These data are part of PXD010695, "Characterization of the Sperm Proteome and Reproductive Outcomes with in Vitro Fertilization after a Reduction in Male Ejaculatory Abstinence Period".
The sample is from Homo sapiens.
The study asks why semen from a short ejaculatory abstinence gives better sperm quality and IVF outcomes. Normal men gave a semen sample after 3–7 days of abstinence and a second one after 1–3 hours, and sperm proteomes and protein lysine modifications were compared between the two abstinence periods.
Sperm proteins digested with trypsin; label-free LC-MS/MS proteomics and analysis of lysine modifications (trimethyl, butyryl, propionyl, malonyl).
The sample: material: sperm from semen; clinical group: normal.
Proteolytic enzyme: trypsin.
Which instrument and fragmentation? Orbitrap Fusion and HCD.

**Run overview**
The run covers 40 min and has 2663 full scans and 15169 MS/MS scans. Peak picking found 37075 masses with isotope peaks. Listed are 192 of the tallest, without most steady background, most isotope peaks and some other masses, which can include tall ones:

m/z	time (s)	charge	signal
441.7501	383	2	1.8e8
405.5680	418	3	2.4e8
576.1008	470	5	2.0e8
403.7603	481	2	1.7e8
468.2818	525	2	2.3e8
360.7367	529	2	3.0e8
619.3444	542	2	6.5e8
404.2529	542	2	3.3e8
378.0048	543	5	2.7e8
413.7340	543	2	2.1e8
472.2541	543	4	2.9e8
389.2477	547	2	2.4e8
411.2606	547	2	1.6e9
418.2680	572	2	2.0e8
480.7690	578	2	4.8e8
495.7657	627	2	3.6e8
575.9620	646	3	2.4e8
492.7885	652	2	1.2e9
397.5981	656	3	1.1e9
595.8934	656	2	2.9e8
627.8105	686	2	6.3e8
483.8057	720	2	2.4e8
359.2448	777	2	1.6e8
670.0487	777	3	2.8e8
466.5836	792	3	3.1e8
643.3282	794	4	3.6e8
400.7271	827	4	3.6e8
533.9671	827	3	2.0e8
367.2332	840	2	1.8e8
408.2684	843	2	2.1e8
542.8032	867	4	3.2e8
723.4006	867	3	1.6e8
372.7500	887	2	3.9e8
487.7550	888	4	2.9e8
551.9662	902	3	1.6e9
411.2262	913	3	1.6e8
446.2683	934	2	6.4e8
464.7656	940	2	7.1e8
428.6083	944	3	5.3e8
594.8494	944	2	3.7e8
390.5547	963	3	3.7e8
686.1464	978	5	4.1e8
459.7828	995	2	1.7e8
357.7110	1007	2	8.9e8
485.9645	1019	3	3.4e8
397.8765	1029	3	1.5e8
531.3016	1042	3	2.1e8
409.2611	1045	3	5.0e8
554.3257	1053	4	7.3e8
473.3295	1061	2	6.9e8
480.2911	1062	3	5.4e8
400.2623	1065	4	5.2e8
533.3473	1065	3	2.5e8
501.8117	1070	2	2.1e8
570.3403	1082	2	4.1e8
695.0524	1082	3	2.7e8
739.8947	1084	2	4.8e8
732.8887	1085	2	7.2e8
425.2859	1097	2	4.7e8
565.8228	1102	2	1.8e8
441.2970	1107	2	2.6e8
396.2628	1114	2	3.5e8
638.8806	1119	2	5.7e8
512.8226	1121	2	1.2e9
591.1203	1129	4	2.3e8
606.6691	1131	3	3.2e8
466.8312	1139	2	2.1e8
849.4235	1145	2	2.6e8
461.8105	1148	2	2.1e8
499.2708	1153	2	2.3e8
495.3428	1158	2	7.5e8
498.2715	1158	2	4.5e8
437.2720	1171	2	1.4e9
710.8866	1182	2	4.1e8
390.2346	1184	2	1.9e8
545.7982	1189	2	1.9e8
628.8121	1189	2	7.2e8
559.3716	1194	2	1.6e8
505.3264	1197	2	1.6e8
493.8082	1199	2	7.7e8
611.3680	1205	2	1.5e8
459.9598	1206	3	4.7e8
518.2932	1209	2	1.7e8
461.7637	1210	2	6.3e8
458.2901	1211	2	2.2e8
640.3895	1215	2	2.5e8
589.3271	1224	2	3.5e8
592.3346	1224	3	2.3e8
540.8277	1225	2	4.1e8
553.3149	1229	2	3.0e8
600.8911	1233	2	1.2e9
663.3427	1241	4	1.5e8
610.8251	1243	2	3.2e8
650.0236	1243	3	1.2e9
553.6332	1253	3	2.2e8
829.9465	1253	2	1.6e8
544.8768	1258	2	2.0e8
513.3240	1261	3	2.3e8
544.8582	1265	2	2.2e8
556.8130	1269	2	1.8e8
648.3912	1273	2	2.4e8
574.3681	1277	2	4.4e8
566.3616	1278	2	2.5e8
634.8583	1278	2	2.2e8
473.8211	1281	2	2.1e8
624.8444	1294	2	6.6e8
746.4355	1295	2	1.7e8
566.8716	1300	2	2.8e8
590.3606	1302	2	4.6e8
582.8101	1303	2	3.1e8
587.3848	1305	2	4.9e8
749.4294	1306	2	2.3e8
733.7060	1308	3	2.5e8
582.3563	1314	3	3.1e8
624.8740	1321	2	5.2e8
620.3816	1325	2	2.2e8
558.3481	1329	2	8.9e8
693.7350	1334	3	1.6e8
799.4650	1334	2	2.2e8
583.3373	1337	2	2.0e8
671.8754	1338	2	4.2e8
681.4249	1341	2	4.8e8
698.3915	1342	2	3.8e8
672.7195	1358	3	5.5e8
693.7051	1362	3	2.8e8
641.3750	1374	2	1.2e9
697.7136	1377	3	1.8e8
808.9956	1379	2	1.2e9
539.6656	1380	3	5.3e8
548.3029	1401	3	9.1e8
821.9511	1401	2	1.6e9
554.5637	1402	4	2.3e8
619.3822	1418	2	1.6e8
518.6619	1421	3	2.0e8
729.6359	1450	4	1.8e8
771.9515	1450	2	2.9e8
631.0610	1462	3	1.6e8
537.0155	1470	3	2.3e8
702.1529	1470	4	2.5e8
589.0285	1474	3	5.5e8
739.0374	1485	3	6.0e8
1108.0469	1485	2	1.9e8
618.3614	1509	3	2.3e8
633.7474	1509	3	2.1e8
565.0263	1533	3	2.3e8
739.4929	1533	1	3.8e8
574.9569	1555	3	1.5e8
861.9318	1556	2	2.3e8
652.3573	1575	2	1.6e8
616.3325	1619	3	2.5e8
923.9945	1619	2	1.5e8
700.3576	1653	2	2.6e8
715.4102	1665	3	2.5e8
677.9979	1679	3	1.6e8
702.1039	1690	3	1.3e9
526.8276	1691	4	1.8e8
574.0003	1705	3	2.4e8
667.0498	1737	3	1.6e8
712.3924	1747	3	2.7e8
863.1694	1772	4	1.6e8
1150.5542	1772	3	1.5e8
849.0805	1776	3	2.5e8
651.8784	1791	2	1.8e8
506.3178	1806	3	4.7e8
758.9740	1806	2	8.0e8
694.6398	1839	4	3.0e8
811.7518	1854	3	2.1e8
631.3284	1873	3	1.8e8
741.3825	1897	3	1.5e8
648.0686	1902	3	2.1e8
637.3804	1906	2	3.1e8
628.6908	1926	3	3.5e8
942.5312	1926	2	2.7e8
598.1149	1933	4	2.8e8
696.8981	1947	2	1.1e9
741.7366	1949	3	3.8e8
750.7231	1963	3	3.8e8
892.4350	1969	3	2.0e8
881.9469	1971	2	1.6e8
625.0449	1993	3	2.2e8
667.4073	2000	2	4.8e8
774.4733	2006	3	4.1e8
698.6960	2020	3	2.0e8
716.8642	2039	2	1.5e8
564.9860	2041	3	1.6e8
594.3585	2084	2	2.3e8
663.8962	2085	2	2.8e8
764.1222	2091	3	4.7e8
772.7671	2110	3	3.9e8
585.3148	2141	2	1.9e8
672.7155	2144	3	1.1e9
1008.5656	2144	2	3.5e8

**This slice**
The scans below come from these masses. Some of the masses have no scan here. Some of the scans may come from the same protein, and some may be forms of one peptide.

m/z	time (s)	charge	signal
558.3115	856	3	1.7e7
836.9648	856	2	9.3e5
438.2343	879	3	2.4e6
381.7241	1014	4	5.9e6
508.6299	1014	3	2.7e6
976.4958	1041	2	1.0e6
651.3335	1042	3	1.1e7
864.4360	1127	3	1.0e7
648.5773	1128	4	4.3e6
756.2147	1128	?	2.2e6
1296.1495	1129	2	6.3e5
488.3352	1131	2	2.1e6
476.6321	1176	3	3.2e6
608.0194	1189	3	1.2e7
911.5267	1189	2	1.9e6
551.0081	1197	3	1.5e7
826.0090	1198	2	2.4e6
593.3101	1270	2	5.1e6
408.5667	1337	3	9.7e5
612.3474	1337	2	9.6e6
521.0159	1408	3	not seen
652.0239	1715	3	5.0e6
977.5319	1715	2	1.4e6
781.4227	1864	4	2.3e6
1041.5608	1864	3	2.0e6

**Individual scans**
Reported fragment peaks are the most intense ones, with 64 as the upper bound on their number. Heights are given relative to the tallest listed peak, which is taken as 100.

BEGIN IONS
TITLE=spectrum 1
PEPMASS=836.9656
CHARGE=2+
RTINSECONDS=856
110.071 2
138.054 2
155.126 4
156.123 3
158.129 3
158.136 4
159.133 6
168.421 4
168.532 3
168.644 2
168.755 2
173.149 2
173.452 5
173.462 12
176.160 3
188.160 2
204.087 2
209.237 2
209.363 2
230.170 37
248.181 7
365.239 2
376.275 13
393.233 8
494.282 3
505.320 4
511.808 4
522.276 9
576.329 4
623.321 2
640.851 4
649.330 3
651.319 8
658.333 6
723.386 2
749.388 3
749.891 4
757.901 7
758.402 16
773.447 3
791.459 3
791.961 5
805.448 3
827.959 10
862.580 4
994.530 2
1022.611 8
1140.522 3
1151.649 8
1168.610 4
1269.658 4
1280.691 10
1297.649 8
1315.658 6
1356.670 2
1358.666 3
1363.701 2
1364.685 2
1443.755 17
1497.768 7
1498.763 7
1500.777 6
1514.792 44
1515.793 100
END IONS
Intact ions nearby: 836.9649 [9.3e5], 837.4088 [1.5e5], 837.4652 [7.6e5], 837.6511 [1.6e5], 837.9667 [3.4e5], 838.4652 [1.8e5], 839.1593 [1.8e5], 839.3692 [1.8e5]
Top candidate: (+229.16)-YEEC(+57.02)K(+229.16)EK(+229.16)
ID confidence: 99%
Annotation: {"230.170": "cleaved tag", "365.239": "a1", "376.275": "y1", "393.233": "b1", "494.282": "a2", "505.320": "y2", "511.808": "y4 2+", "522.276": "b2", "576.329": "y5 2+", "623.321": "a3", "640.851": "y6 2+", "649.330": "b6 2+", "651.319": "b3", "827.959": "parent-H2O 2+", "862.580": "y3", "1022.611": "y4", "1151.649": "y5", "1168.610": "b5", "1269.658": "a6", "1280.691": "y6", "1297.649": "b6"}

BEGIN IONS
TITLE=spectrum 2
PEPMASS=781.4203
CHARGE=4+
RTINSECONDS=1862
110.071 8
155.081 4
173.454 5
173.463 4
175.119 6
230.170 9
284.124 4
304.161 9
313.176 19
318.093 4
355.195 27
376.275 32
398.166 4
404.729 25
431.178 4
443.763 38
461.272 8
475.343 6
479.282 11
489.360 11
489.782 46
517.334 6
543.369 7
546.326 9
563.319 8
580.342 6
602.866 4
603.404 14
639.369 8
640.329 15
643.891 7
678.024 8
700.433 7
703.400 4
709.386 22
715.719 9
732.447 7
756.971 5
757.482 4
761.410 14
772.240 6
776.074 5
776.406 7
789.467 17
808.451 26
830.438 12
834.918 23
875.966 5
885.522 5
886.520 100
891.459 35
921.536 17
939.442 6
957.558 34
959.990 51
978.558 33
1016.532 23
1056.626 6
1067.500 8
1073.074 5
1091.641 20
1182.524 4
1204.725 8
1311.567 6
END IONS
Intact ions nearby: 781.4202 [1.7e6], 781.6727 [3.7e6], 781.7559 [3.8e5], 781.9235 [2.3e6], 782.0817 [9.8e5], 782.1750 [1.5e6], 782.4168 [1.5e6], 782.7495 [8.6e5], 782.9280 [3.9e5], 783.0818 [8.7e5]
Top candidate: (+229.16)-HNVEVLGILSDDVETDTVAPGENLK(+229.16)
ID confidence: 99%
Annotation: {"110.071": "imm. H", "155.081": "int. PG", "230.170": "cleaved tag", "284.124": "int. PGE", "318.093": "int. SDD", "355.195": "b4 2+", "376.275": "y1", "398.166": "int. PGEN", "404.729": "b5 2+", "431.178": "int. LSDD", "443.763": "y6 2+", "461.272": "b6 2+", "479.282": "y7 2+", "489.360": "y2", "489.782": "b7 2+", "546.326": "b8 2+", "563.319": "b3-NH3", "580.342": "b3", "602.866": "b9 2+", "603.404": "y3", "709.386": "b4", "732.447": "y4", "761.410": "b12 2+", "789.467": "y5", "808.451": "b5", "886.520": "y6", "921.536": "b6", "957.558": "y7", "978.558": "b7", "1056.626": "y8", "1091.641": "b8", "1204.725": "b9"}

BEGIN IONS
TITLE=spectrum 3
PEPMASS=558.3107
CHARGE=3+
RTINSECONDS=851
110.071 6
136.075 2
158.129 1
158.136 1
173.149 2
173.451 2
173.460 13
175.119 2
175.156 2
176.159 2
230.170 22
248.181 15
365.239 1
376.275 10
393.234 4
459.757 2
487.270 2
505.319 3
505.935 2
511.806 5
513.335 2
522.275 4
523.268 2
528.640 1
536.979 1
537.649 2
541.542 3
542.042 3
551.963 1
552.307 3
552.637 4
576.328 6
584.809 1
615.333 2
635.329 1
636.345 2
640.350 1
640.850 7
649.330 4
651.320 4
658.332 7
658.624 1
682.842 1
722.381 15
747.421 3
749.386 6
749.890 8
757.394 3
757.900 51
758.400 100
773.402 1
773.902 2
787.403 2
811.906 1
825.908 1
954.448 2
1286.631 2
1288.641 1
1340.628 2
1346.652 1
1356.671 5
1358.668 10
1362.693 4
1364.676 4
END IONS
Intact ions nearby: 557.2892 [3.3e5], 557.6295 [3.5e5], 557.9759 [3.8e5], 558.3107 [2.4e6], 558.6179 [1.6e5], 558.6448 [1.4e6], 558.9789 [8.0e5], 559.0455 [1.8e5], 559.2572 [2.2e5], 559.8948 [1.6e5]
The same neutral mass as scan 1, in a different charge state and at about the same time. The peaks in common include that scan's b2, b3, b6 2+, y1, y2, y4 2+, y5 2+ and y6 2+.
Top candidate: (+229.16)-YEEC(+57.02)K(+229.16)EK(+229.16)
ID confidence: 90%
Annotation: {"136.075": "imm. Y", "230.170": "cleaved tag", "365.239": "a1", "376.275": "y1", "393.234": "b1", "505.319": "y2", "511.806": "y4 2+", "522.275": "b2", "552.307": "parent-H2O 3+", "552.637": "parent-NH3 3+", "576.328": "y5 2+", "584.809": "b5 2+", "640.850": "y6 2+", "649.330": "b6 2+", "651.320": "b3"}

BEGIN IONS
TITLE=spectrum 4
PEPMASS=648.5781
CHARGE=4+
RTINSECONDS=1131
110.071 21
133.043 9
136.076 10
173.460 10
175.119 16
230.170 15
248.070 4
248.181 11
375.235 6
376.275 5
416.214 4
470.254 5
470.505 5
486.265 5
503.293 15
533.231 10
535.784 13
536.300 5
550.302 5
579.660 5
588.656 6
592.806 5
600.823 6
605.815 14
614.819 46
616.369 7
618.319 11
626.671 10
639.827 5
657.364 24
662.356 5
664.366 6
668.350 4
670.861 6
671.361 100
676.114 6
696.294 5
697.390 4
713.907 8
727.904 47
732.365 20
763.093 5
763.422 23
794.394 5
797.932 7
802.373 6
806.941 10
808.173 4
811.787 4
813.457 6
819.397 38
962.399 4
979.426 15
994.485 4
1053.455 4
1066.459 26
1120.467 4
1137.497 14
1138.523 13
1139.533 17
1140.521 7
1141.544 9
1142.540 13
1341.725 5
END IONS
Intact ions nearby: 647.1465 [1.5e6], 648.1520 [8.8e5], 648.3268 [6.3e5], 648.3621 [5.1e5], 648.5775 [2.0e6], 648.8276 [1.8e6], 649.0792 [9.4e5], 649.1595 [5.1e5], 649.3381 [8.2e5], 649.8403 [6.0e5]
Top candidate: (+229.16)-MVRPNQDGTLIASC(+57.02)SNDQTVR
ID confidence: 99%
Annotation: {"133.043": "imm. C(cam)", "175.119": "y1", "230.170": "cleaved tag", "248.070": "int. SC(+57.02)", "375.235": "y3", "486.265": "y4-NH3", "503.293": "y4", "535.784": "b7 2+", "605.815": "b9-H2O 2+", "614.819": "b9 2+", "618.319": "y5", "662.356": "b10-H2O 2+", "671.361": "b10 2+", "727.904": "b11 2+", "732.365": "y6", "763.422": "b12 2+", "797.932": "b13-H2O 2+", "802.373": "y7-NH3", "806.941": "b13 2+", "819.397": "y7", "962.399": "y8-NH3", "979.426": "y8", "1066.459": "y9", "1120.467": "y10-NH3", "1137.497": "y10", "1341.725": "b10"}

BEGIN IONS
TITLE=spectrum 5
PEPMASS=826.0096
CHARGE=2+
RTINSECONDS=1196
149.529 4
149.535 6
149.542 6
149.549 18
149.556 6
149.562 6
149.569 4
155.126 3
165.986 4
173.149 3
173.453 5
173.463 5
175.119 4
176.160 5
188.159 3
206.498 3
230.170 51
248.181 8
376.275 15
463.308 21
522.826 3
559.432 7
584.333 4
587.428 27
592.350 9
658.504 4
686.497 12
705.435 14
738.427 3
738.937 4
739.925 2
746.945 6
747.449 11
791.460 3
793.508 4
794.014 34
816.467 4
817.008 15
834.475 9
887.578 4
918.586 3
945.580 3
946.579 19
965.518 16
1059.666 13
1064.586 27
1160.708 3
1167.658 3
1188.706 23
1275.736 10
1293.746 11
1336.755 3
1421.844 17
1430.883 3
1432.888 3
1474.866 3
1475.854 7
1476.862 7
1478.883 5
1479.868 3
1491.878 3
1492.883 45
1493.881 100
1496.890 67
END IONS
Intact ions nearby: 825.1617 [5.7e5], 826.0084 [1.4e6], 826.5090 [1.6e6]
Top candidate: (+229.16)-K(+229.16)VMELESK(+229.16)
ID confidence: 99%
Annotation: {"230.170": "cleaved tag", "376.275": "y1", "463.308": "y2", "559.432": "a1", "587.428": "b1", "592.350": "y3", "658.504": "a2", "686.497": "b2", "705.435": "y4", "816.467": "y5-H2O", "817.008": "parent-H2O 2+", "834.475": "y5", "918.586": "a4", "946.579": "b4", "965.518": "y6", "1059.666": "b5", "1064.586": "y7", "1160.708": "a6", "1188.706": "b6", "1275.736": "b7"}

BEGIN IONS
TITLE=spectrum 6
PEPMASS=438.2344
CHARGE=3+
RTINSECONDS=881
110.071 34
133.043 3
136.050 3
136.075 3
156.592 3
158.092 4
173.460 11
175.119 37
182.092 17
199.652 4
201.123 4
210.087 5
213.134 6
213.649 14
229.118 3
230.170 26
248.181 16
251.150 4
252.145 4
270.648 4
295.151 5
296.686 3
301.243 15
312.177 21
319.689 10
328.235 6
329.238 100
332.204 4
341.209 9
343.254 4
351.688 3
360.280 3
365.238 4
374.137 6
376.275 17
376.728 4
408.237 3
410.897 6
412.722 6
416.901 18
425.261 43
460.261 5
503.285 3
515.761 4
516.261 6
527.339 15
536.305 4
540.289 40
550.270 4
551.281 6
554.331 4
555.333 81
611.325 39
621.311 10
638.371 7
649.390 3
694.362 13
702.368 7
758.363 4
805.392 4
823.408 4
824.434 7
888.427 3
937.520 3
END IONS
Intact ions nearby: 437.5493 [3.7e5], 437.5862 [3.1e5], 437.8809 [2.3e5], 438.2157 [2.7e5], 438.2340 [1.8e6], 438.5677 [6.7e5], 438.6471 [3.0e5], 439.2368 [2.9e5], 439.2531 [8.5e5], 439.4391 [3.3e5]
Top candidate: (+229.16)-VPEM(+15.99)ADLHR
ID confidence: 99%
Annotation: {"110.071": "imm. H", "156.592": "y2 2+", "158.092": "y1-NH3", "175.119": "y1", "201.123": "int. DL-CO", "213.134": "y3 2+", "229.118": "int. DL", "230.170": "cleaved tag", "251.150": "int. LH", "270.648": "y4 2+", "295.151": "y2-NH3", "301.243": "a1", "312.177": "y2", "329.238": "b1", "374.137": "int. PEM(+15.99)", "408.237": "y3-NH3", "416.901": "parent-CH4SO 3+", "425.261": "y3", "527.339": "a3", "540.289": "y4", "555.333": "b3", "611.325": "y5", "638.371": "b4-CH4SO", "694.362": "y6-CH4SO", "702.368": "b4", "758.363": "y6", "823.408": "y7-CH4SO", "824.434": "b6-CH4SO", "888.427": "b6", "937.520": "b7-CH4SO"}

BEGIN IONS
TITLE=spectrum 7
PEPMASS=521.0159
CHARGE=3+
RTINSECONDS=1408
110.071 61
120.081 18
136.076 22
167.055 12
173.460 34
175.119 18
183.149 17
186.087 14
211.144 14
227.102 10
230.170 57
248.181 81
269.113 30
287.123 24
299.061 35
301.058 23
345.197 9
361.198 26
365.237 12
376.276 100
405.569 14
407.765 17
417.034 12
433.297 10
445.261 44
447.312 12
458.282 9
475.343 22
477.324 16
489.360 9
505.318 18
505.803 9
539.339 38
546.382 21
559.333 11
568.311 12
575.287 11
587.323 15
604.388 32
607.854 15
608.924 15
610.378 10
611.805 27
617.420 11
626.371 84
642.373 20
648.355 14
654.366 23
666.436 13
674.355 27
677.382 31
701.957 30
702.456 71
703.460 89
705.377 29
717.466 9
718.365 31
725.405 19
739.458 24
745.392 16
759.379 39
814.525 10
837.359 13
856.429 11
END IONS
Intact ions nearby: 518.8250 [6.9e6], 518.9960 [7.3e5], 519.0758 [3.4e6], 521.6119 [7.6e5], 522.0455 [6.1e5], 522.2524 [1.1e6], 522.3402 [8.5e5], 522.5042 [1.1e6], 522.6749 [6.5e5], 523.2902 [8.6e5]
Top candidate: (+229.16)-DILK(+229.16)RTK(+229.16)
ID confidence: 45%
Other possibilities: (+229.16)-DLSLGLK(+229.16)K(+229.16) [5%]
Annotation under the best match: {"230.170": "cleaved tag", "345.197": "b1", "376.276": "y1", "458.282": "b2", "477.324": "y2", "608.924": "y6 2+"}

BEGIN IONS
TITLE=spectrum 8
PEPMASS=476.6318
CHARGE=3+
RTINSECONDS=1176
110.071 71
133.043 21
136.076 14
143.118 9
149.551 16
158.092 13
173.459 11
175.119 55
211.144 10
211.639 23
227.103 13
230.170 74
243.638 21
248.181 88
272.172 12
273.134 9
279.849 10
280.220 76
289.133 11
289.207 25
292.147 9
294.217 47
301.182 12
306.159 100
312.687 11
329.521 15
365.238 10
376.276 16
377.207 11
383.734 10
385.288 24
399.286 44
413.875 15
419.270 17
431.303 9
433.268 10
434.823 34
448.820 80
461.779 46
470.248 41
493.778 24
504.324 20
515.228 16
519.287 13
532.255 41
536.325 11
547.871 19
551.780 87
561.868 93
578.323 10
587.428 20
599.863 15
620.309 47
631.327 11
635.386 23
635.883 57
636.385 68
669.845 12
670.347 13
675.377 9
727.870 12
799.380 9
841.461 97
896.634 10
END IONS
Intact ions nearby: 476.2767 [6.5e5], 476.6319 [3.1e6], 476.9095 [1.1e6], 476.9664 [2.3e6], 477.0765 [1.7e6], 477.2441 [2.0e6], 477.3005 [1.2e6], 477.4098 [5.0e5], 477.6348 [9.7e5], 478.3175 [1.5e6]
Top candidate: (+229.16)-K(+229.16)PLVPEMR
ID confidence: 98%
Annotation: {"158.092": "y1-NH3", "175.119": "y1", "230.170": "cleaved tag", "289.133": "y2-NH3", "294.217": "b1 2+", "306.159": "y2", "399.286": "b3 2+", "448.820": "b4 2+", "515.228": "y4-NH3", "532.255": "y4", "561.868": "b6 2+", "587.428": "b1", "631.327": "y5", "841.461": "y7", "896.634": "b4"}

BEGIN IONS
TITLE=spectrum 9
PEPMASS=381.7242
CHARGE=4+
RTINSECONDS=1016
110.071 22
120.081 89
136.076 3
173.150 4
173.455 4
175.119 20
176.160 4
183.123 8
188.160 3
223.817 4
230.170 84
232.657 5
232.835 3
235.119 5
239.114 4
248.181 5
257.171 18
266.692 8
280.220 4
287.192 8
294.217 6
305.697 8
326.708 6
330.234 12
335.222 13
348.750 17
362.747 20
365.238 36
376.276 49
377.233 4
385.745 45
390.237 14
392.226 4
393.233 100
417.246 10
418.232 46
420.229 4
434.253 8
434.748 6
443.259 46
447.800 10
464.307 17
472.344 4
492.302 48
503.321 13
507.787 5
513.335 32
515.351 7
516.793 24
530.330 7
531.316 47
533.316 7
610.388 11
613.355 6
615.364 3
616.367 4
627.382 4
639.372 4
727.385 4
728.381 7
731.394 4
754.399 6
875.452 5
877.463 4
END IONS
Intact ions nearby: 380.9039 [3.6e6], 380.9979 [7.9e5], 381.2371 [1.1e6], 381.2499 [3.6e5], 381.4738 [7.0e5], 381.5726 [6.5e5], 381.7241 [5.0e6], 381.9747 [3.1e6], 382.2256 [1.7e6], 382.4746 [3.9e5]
Top candidate: (+229.16)-YVFDTHK(+229.16)R
ID confidence: 99%
Annotation: {"110.071": "imm. H", "120.081": "imm. F", "136.076": "imm. Y", "175.119": "y1", "223.817": "y3 3+", "230.170": "cleaved tag", "239.114": "int. TH", "266.692": "y2 2+", "326.708": "y3-NH3 2+", "335.222": "y3 2+", "365.238": "a1", "377.233": "y4-NH3 2+", "385.745": "y4 2+", "393.233": "b1", "434.253": "y5-H2O 2+", "434.748": "y5-NH3 2+", "443.259": "y5 2+", "464.307": "a2", "492.302": "b2", "507.787": "y6-H2O 2+", "515.351": "y2-NH3", "516.793": "y6 2+", "639.372": "b3", "754.399": "b4"}

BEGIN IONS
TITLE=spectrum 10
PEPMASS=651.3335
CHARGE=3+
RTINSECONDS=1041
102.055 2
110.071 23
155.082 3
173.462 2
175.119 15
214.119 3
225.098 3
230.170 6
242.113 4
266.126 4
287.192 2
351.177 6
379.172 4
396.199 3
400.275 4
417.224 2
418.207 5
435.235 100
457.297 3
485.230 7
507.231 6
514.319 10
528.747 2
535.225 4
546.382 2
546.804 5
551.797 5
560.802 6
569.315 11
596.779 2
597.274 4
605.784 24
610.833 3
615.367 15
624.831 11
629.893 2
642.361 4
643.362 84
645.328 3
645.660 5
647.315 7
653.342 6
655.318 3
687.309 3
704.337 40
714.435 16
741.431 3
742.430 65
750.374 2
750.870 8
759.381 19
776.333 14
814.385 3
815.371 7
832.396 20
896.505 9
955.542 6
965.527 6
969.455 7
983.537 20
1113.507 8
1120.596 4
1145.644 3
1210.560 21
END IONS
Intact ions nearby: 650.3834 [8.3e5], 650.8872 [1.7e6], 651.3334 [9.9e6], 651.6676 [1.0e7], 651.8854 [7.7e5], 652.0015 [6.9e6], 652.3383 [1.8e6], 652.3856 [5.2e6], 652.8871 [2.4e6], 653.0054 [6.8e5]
Top candidate: (+229.16)-GLGGEVPGSHQGPDPYR
ID confidence: 99%
Annotation: {"102.055": "imm. E", "110.071": "imm. H", "155.082": "int. PG", "175.119": "y1", "225.098": "int. SH", "230.170": "cleaved tag", "242.113": "int. PGS", "266.126": "int. HQ", "287.192": "b1", "379.172": "int. PGSH", "400.275": "b2", "417.224": "y3-H2O", "418.207": "y3-NH3", "435.235": "y3", "457.297": "b3", "485.230": "y8 2+", "507.231": "int. PGSHQ", "514.319": "b4", "528.747": "y9 2+", "551.797": "b10-H2O 2+", "560.802": "b10 2+", "596.779": "y11-H2O 2+", "597.274": "y11-NH3 2+", "605.784": "y11 2+", "615.367": "a5", "624.831": "b11 2+", "643.362": "b5", "645.328": "parent-H2O 3+", "645.660": "parent-NH3 3+", "647.315": "y5", "653.342": "b12 2+", "655.318": "y12 2+", "687.309": "y6-NH3", "704.337": "y6", "714.435": "a6", "742.430": "b6", "750.374": "b14-H2O 2+", "750.870": "b14-NH3 2+", "759.381": "b14 2+", "814.385": "y7-H2O", "815.371": "y7-NH3", "832.396": "y7", "896.505": "b8", "955.542": "a9", "965.527": "b9-H2O", "969.455": "y8", "983.537": "b9", "1113.507": "y10", "1120.596": "b10", "1210.560": "y11"}

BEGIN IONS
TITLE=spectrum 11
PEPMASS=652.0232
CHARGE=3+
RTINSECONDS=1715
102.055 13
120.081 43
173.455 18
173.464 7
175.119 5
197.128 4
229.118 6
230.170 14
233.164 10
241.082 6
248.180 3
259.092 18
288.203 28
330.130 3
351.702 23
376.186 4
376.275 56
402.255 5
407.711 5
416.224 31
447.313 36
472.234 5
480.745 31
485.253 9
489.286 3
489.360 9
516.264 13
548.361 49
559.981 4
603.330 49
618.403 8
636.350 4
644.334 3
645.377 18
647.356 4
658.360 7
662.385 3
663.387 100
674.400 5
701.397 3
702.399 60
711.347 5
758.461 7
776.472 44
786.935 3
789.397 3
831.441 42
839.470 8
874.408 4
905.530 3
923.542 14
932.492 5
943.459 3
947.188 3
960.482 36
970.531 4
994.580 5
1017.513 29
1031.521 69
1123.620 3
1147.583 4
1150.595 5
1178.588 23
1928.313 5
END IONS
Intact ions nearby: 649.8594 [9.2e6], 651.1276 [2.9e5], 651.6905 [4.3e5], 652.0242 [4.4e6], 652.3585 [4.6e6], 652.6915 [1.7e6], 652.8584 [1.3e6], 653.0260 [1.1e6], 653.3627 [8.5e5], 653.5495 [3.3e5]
Top candidate: (+229.16)-TASNVEEAFIN(+0.98)TAK(+229.16)
ID confidence: 99%
Annotation: {"102.055": "imm. E", "120.081": "imm. F", "229.118": "int. VE", "230.170": "cleaved tag", "241.082": "int. EE-H2O", "259.092": "int. EE", "330.130": "int. EEA", "376.186": "int. FIN(+0.98)", "376.275": "y1", "402.255": "b2", "447.313": "y2", "489.286": "b3", "548.361": "y3", "603.330": "b4", "645.377": "y4-H2O", "663.387": "y4", "674.400": "a5", "702.399": "b5", "758.461": "y5-H2O", "776.472": "y5", "831.441": "b6", "905.530": "y6-H2O", "923.542": "y6", "932.492": "a7", "943.459": "b7-NH3", "960.482": "b7", "994.580": "y7", "1031.521": "b8", "1123.620": "y8", "1150.595": "a9", "1178.588": "b9"}

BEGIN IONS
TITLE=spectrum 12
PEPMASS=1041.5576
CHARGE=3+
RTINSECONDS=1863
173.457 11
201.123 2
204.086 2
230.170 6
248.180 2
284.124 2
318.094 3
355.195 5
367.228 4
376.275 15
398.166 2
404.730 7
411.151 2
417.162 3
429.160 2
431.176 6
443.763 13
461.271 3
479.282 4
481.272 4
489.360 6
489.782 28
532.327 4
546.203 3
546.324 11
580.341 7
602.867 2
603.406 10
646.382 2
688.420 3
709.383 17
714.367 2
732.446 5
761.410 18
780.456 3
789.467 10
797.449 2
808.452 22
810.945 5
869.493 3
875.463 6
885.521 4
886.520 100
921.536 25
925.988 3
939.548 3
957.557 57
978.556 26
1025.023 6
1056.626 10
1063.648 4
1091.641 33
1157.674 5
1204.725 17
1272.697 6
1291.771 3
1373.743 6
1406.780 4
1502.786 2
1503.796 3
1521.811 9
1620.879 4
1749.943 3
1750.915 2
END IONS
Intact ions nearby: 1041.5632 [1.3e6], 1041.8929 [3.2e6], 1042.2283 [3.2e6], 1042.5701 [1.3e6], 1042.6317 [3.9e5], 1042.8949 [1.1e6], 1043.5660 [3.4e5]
The same neutral mass as scan 2, at another charge and at about the same time. Shared peaks include that scan's y3, y4, y5, y6, y6 2+, y7, y7 2+ and y8.
Top candidate: (+229.16)-HNVEVLGILSDDVETDTVAPGENLK(+229.16)
ID confidence: 99%
Annotation: {"201.123": "int. LS", "230.170": "cleaved tag", "284.124": "int. PGE", "318.094": "int. SDD", "355.195": "b4 2+", "367.228": "b1", "376.275": "y1", "398.166": "int. PGEN", "404.730": "b5 2+", "417.162": "int. SDDV", "431.176": "int. LSDD", "443.763": "y6 2+", "461.271": "b6 2+", "479.282": "y7 2+", "481.272": "b2", "489.360": "y2", "489.782": "b7 2+", "546.324": "b8 2+", "580.341": "b3", "602.867": "b9 2+", "603.406": "y3", "646.382": "b10 2+", "709.383": "b4", "732.446": "y4", "761.410": "b12 2+", "780.456": "a5", "789.467": "y5", "808.452": "b5", "810.945": "b13 2+", "869.493": "y6-NH3", "875.463": "b14 2+", "886.520": "y6", "921.536": "b6", "925.988": "b15 2+", "939.548": "y7-H2O", "957.557": "y7", "978.556": "b7", "1025.023": "b17-H2O 2+", "1056.626": "y8", "1063.648": "a8", "1091.641": "b8", "1157.674": "y9", "1204.725": "b9", "1272.697": "y10", "1373.743": "y11", "1406.780": "b11", "1502.786": "y12", "1503.796": "b12-H2O", "1521.811": "b12", "1620.879": "b13"}

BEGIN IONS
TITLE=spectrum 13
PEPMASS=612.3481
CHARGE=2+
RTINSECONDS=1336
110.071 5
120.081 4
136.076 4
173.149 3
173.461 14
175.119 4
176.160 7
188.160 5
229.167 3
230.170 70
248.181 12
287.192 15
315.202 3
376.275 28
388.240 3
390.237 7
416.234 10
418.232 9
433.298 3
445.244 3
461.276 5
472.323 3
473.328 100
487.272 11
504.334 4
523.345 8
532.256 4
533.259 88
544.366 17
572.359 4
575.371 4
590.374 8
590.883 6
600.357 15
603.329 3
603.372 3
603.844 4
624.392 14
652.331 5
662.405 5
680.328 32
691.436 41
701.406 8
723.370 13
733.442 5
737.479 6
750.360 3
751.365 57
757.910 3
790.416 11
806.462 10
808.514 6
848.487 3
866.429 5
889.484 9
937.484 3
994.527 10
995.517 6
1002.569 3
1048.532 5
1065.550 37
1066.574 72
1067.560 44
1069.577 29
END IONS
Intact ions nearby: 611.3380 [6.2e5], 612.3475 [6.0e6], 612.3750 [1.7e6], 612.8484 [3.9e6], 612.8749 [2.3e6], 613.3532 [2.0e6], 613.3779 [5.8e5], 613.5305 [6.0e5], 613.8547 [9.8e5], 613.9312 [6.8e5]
Top candidate: (+229.16)-GMDFAPK(+229.16)
ID confidence: 99%
Annotation: {"120.081": "imm. F", "230.170": "cleaved tag", "287.192": "b1", "376.275": "y1", "390.237": "a2", "418.232": "b2", "473.328": "y2", "533.259": "b3", "544.366": "y3", "652.331": "a4", "680.328": "b4", "691.436": "y4", "723.370": "a5", "751.365": "b5", "806.462": "y5"}
Looks chimeric with: (+229.16)-GEAITFK(+229.16), 2+, precursor 612.38. Ions: b2 416.234, b3 487.272, y2 523.345, b4 600.357, y3 624.392, b5 701.406, y4 737.479, y5 808.514

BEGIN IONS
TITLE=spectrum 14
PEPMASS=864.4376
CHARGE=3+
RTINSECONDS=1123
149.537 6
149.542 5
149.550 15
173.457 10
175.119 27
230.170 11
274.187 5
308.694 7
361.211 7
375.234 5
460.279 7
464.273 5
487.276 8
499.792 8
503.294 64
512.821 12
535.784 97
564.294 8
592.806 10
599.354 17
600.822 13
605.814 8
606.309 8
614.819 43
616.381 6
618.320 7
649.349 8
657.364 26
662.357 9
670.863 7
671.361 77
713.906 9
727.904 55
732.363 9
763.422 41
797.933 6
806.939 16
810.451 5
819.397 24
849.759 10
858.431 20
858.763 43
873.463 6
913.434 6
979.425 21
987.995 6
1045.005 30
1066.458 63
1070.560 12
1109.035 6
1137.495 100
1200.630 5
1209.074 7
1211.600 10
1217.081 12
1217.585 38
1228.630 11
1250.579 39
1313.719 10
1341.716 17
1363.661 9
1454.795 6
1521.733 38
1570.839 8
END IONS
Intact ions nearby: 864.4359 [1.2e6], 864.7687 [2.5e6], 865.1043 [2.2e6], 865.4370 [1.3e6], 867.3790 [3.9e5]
The same neutral mass as scan 4, at another charge and at about the same time. Shared peaks include that scan's y3, y4, y5, y6, y7, y8, y9 and y10.
Top candidate: (+229.16)-MVRPNQDGTLIASC(+57.02)SNDQTVR
ID confidence: 99%
Annotation: {"175.119": "y1", "230.170": "cleaved tag", "274.187": "y2", "308.694": "b3 2+", "361.211": "b1", "375.234": "y3", "460.279": "b2", "503.294": "y4", "535.784": "b7 2+", "564.294": "b8 2+", "599.354": "b3-NH3", "605.814": "b9-H2O 2+", "606.309": "b9-NH3 2+", "614.819": "b9 2+", "616.381": "b3", "618.320": "y5", "662.357": "b10-H2O 2+", "671.361": "b10 2+", "727.904": "b11 2+", "732.363": "y6", "763.422": "b12 2+", "797.933": "b13-H2O 2+", "806.939": "b13 2+", "810.451": "b5-NH3", "819.397": "y7", "858.431": "parent-H2O 3+", "858.763": "parent-NH3 3+", "979.425": "y8", "1045.005": "b17 2+", "1066.458": "y9", "1070.560": "b7", "1109.035": "b18 2+", "1137.495": "y10", "1200.630": "a9", "1211.600": "b9-NH3", "1228.630": "b9", "1250.579": "y11", "1313.719": "a10", "1341.716": "b10", "1363.661": "y12", "1454.795": "b11", "1521.733": "y14"}

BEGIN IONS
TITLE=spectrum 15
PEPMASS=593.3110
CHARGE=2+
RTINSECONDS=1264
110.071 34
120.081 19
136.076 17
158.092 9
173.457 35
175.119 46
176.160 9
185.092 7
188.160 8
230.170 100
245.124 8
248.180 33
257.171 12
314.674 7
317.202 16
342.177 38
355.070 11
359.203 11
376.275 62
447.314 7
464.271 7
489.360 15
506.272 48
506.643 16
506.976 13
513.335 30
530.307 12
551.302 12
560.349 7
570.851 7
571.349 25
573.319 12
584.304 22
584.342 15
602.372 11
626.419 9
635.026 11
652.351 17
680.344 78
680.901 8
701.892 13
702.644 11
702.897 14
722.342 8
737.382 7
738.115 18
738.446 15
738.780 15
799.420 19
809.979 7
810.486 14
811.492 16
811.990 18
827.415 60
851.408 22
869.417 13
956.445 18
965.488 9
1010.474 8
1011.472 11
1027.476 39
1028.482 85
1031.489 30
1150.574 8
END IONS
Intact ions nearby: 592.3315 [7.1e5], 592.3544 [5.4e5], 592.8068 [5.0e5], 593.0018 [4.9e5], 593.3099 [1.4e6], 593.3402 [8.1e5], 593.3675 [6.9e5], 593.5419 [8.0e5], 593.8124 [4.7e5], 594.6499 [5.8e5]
Top candidate: (+229.16)-SFSEFPSR
ID confidence: 99%
Annotation: {"120.081": "imm. F", "158.092": "y1-NH3", "175.119": "y1", "230.170": "cleaved tag", "245.124": "y2-NH3", "317.202": "b1", "342.177": "y3-NH3", "359.203": "y3", "464.271": "b2", "506.272": "y4", "551.302": "b3", "584.304": "parent-H2O 2+", "652.351": "a4", "680.344": "b4", "722.342": "y6", "799.420": "a5", "827.415": "b5", "851.408": "y7-H2O", "869.417": "y7"}

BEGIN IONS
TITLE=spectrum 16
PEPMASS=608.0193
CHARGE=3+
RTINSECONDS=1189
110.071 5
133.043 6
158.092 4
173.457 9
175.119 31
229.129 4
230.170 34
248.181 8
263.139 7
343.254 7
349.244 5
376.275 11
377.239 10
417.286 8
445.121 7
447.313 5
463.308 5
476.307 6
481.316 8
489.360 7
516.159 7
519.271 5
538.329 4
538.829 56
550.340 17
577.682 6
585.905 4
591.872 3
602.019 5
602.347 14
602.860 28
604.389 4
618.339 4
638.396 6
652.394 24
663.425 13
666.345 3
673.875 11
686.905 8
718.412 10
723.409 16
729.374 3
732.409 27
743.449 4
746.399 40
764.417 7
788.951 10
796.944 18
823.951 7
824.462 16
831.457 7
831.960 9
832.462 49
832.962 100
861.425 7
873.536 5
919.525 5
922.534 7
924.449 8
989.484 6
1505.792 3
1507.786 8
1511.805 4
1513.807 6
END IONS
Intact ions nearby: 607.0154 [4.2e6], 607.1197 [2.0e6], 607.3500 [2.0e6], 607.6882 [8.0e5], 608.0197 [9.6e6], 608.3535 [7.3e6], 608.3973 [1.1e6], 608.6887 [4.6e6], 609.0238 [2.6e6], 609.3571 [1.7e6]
Top candidate: (+229.16)-FVK(+229.16)QDQVC(+57.02)IAR
ID confidence: 99%
Annotation: {"133.043": "imm. C(cam)", "158.092": "y1-NH3", "175.119": "y1", "229.129": "y2-NH3", "230.170": "cleaved tag", "349.244": "a1", "377.239": "b1", "417.286": "b3 2+", "476.307": "b2", "481.316": "b4 2+", "519.271": "y4", "538.829": "b5 2+", "602.019": "parent-H2O 3+", "602.347": "parent-NH3 3+", "602.860": "b6 2+", "618.339": "y5", "652.394": "b7 2+", "673.875": "y9 2+", "723.409": "y10 2+", "729.374": "y6-NH3", "732.409": "b8 2+", "746.399": "y6", "788.951": "b9 2+", "824.462": "b10 2+", "861.425": "y7", "989.484": "y8"}

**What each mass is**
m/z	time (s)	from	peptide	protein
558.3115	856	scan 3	(+229.16)-YEEC(+57.02)K(+229.16)EK(+229.16)	GSPT1 (or a close relative)
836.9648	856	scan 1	(+229.16)-YEEC(+57.02)K(+229.16)EK(+229.16)	GSPT1 (or a close relative)
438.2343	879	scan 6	(+229.16)-VPEM(+15.99)ADLHR	SKIC2
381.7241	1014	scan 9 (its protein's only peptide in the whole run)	(+229.16)-YVFDTHK(+229.16)R	EEFSEC (rests on one peptide)
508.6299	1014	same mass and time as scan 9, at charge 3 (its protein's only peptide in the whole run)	(+229.16)-YVFDTHK(+229.16)R	EEFSEC (rests on one peptide)
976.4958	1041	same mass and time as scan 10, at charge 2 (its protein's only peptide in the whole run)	(+229.16)-GLGGEVPGSHQGPDPYR	TMEM205 (rests on one peptide)
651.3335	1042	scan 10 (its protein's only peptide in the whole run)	(+229.16)-GLGGEVPGSHQGPDPYR	TMEM205 (rests on one peptide)
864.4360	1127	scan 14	(+229.16)-MVRPNQDGTLIASC(+57.02)SNDQTVR	PAFAH1B1
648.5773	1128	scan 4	(+229.16)-MVRPNQDGTLIASC(+57.02)SNDQTVR	PAFAH1B1
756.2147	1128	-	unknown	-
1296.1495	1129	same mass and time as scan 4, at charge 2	(+229.16)-MVRPNQDGTLIASC(+57.02)SNDQTVR	PAFAH1B1
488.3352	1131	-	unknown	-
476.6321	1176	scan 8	(+229.16)-K(+229.16)PLVPEMR	CCDC116
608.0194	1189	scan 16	(+229.16)-FVK(+229.16)QDQVC(+57.02)IAR	GSPT1 (or a close relative)
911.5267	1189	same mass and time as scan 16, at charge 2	(+229.16)-FVK(+229.16)QDQVC(+57.02)IAR	GSPT1 (or a close relative)
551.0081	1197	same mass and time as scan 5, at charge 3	(+229.16)-K(+229.16)VMELESK(+229.16)	PAFAH1B1
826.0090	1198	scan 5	(+229.16)-K(+229.16)VMELESK(+229.16)	PAFAH1B1
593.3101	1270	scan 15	(+229.16)-SFSEFPSR	SKIC2
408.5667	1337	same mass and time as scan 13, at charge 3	(+229.16)-GMDFAPK(+229.16)	SKIC2
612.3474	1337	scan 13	(+229.16)-GMDFAPK(+229.16)	SKIC2
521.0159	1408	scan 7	(+229.16)-DILK(+229.16)RTK(+229.16) (only a guess)	-
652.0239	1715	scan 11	(+229.16)-TASNVEEAFIN(+0.98)TAK(+229.16)	RAB2A
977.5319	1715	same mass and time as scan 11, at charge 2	(+229.16)-TASNVEEAFIN(+0.98)TAK(+229.16)	RAB2A
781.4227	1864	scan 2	(+229.16)-HNVEVLGILSDDVETDTVAPGENLK(+229.16)	GSPT1
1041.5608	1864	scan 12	(+229.16)-HNVEVLGILSDDVETDTVAPGENLK(+229.16)	GSPT1

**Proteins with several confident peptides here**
- Scans 1, 2, 3, 12 and 16: 3 peptides of Eukaryotic peptide chain release factor GTP-binding subunit ERF3A (GSPT1, P15170). These scans cover residues 234-240, 339-363 and 446-456 of its 499 residues. 2 of the peptides could also come from a close relative.
- Scans 4, 5 and 14: 2 peptides of Platelet-activating factor acetylhydrolase IB subunit beta (PAFAH1B1, P43034). These scans cover residues 64-71 and 239-259 of its 410 residues.
- Scans 6, 13 and 15: 3 peptides of Superkiller complex protein 2 (SKIC2, Q15477). These scans cover residues 193-199, 723-731 and 769-776 of its 1246 residues.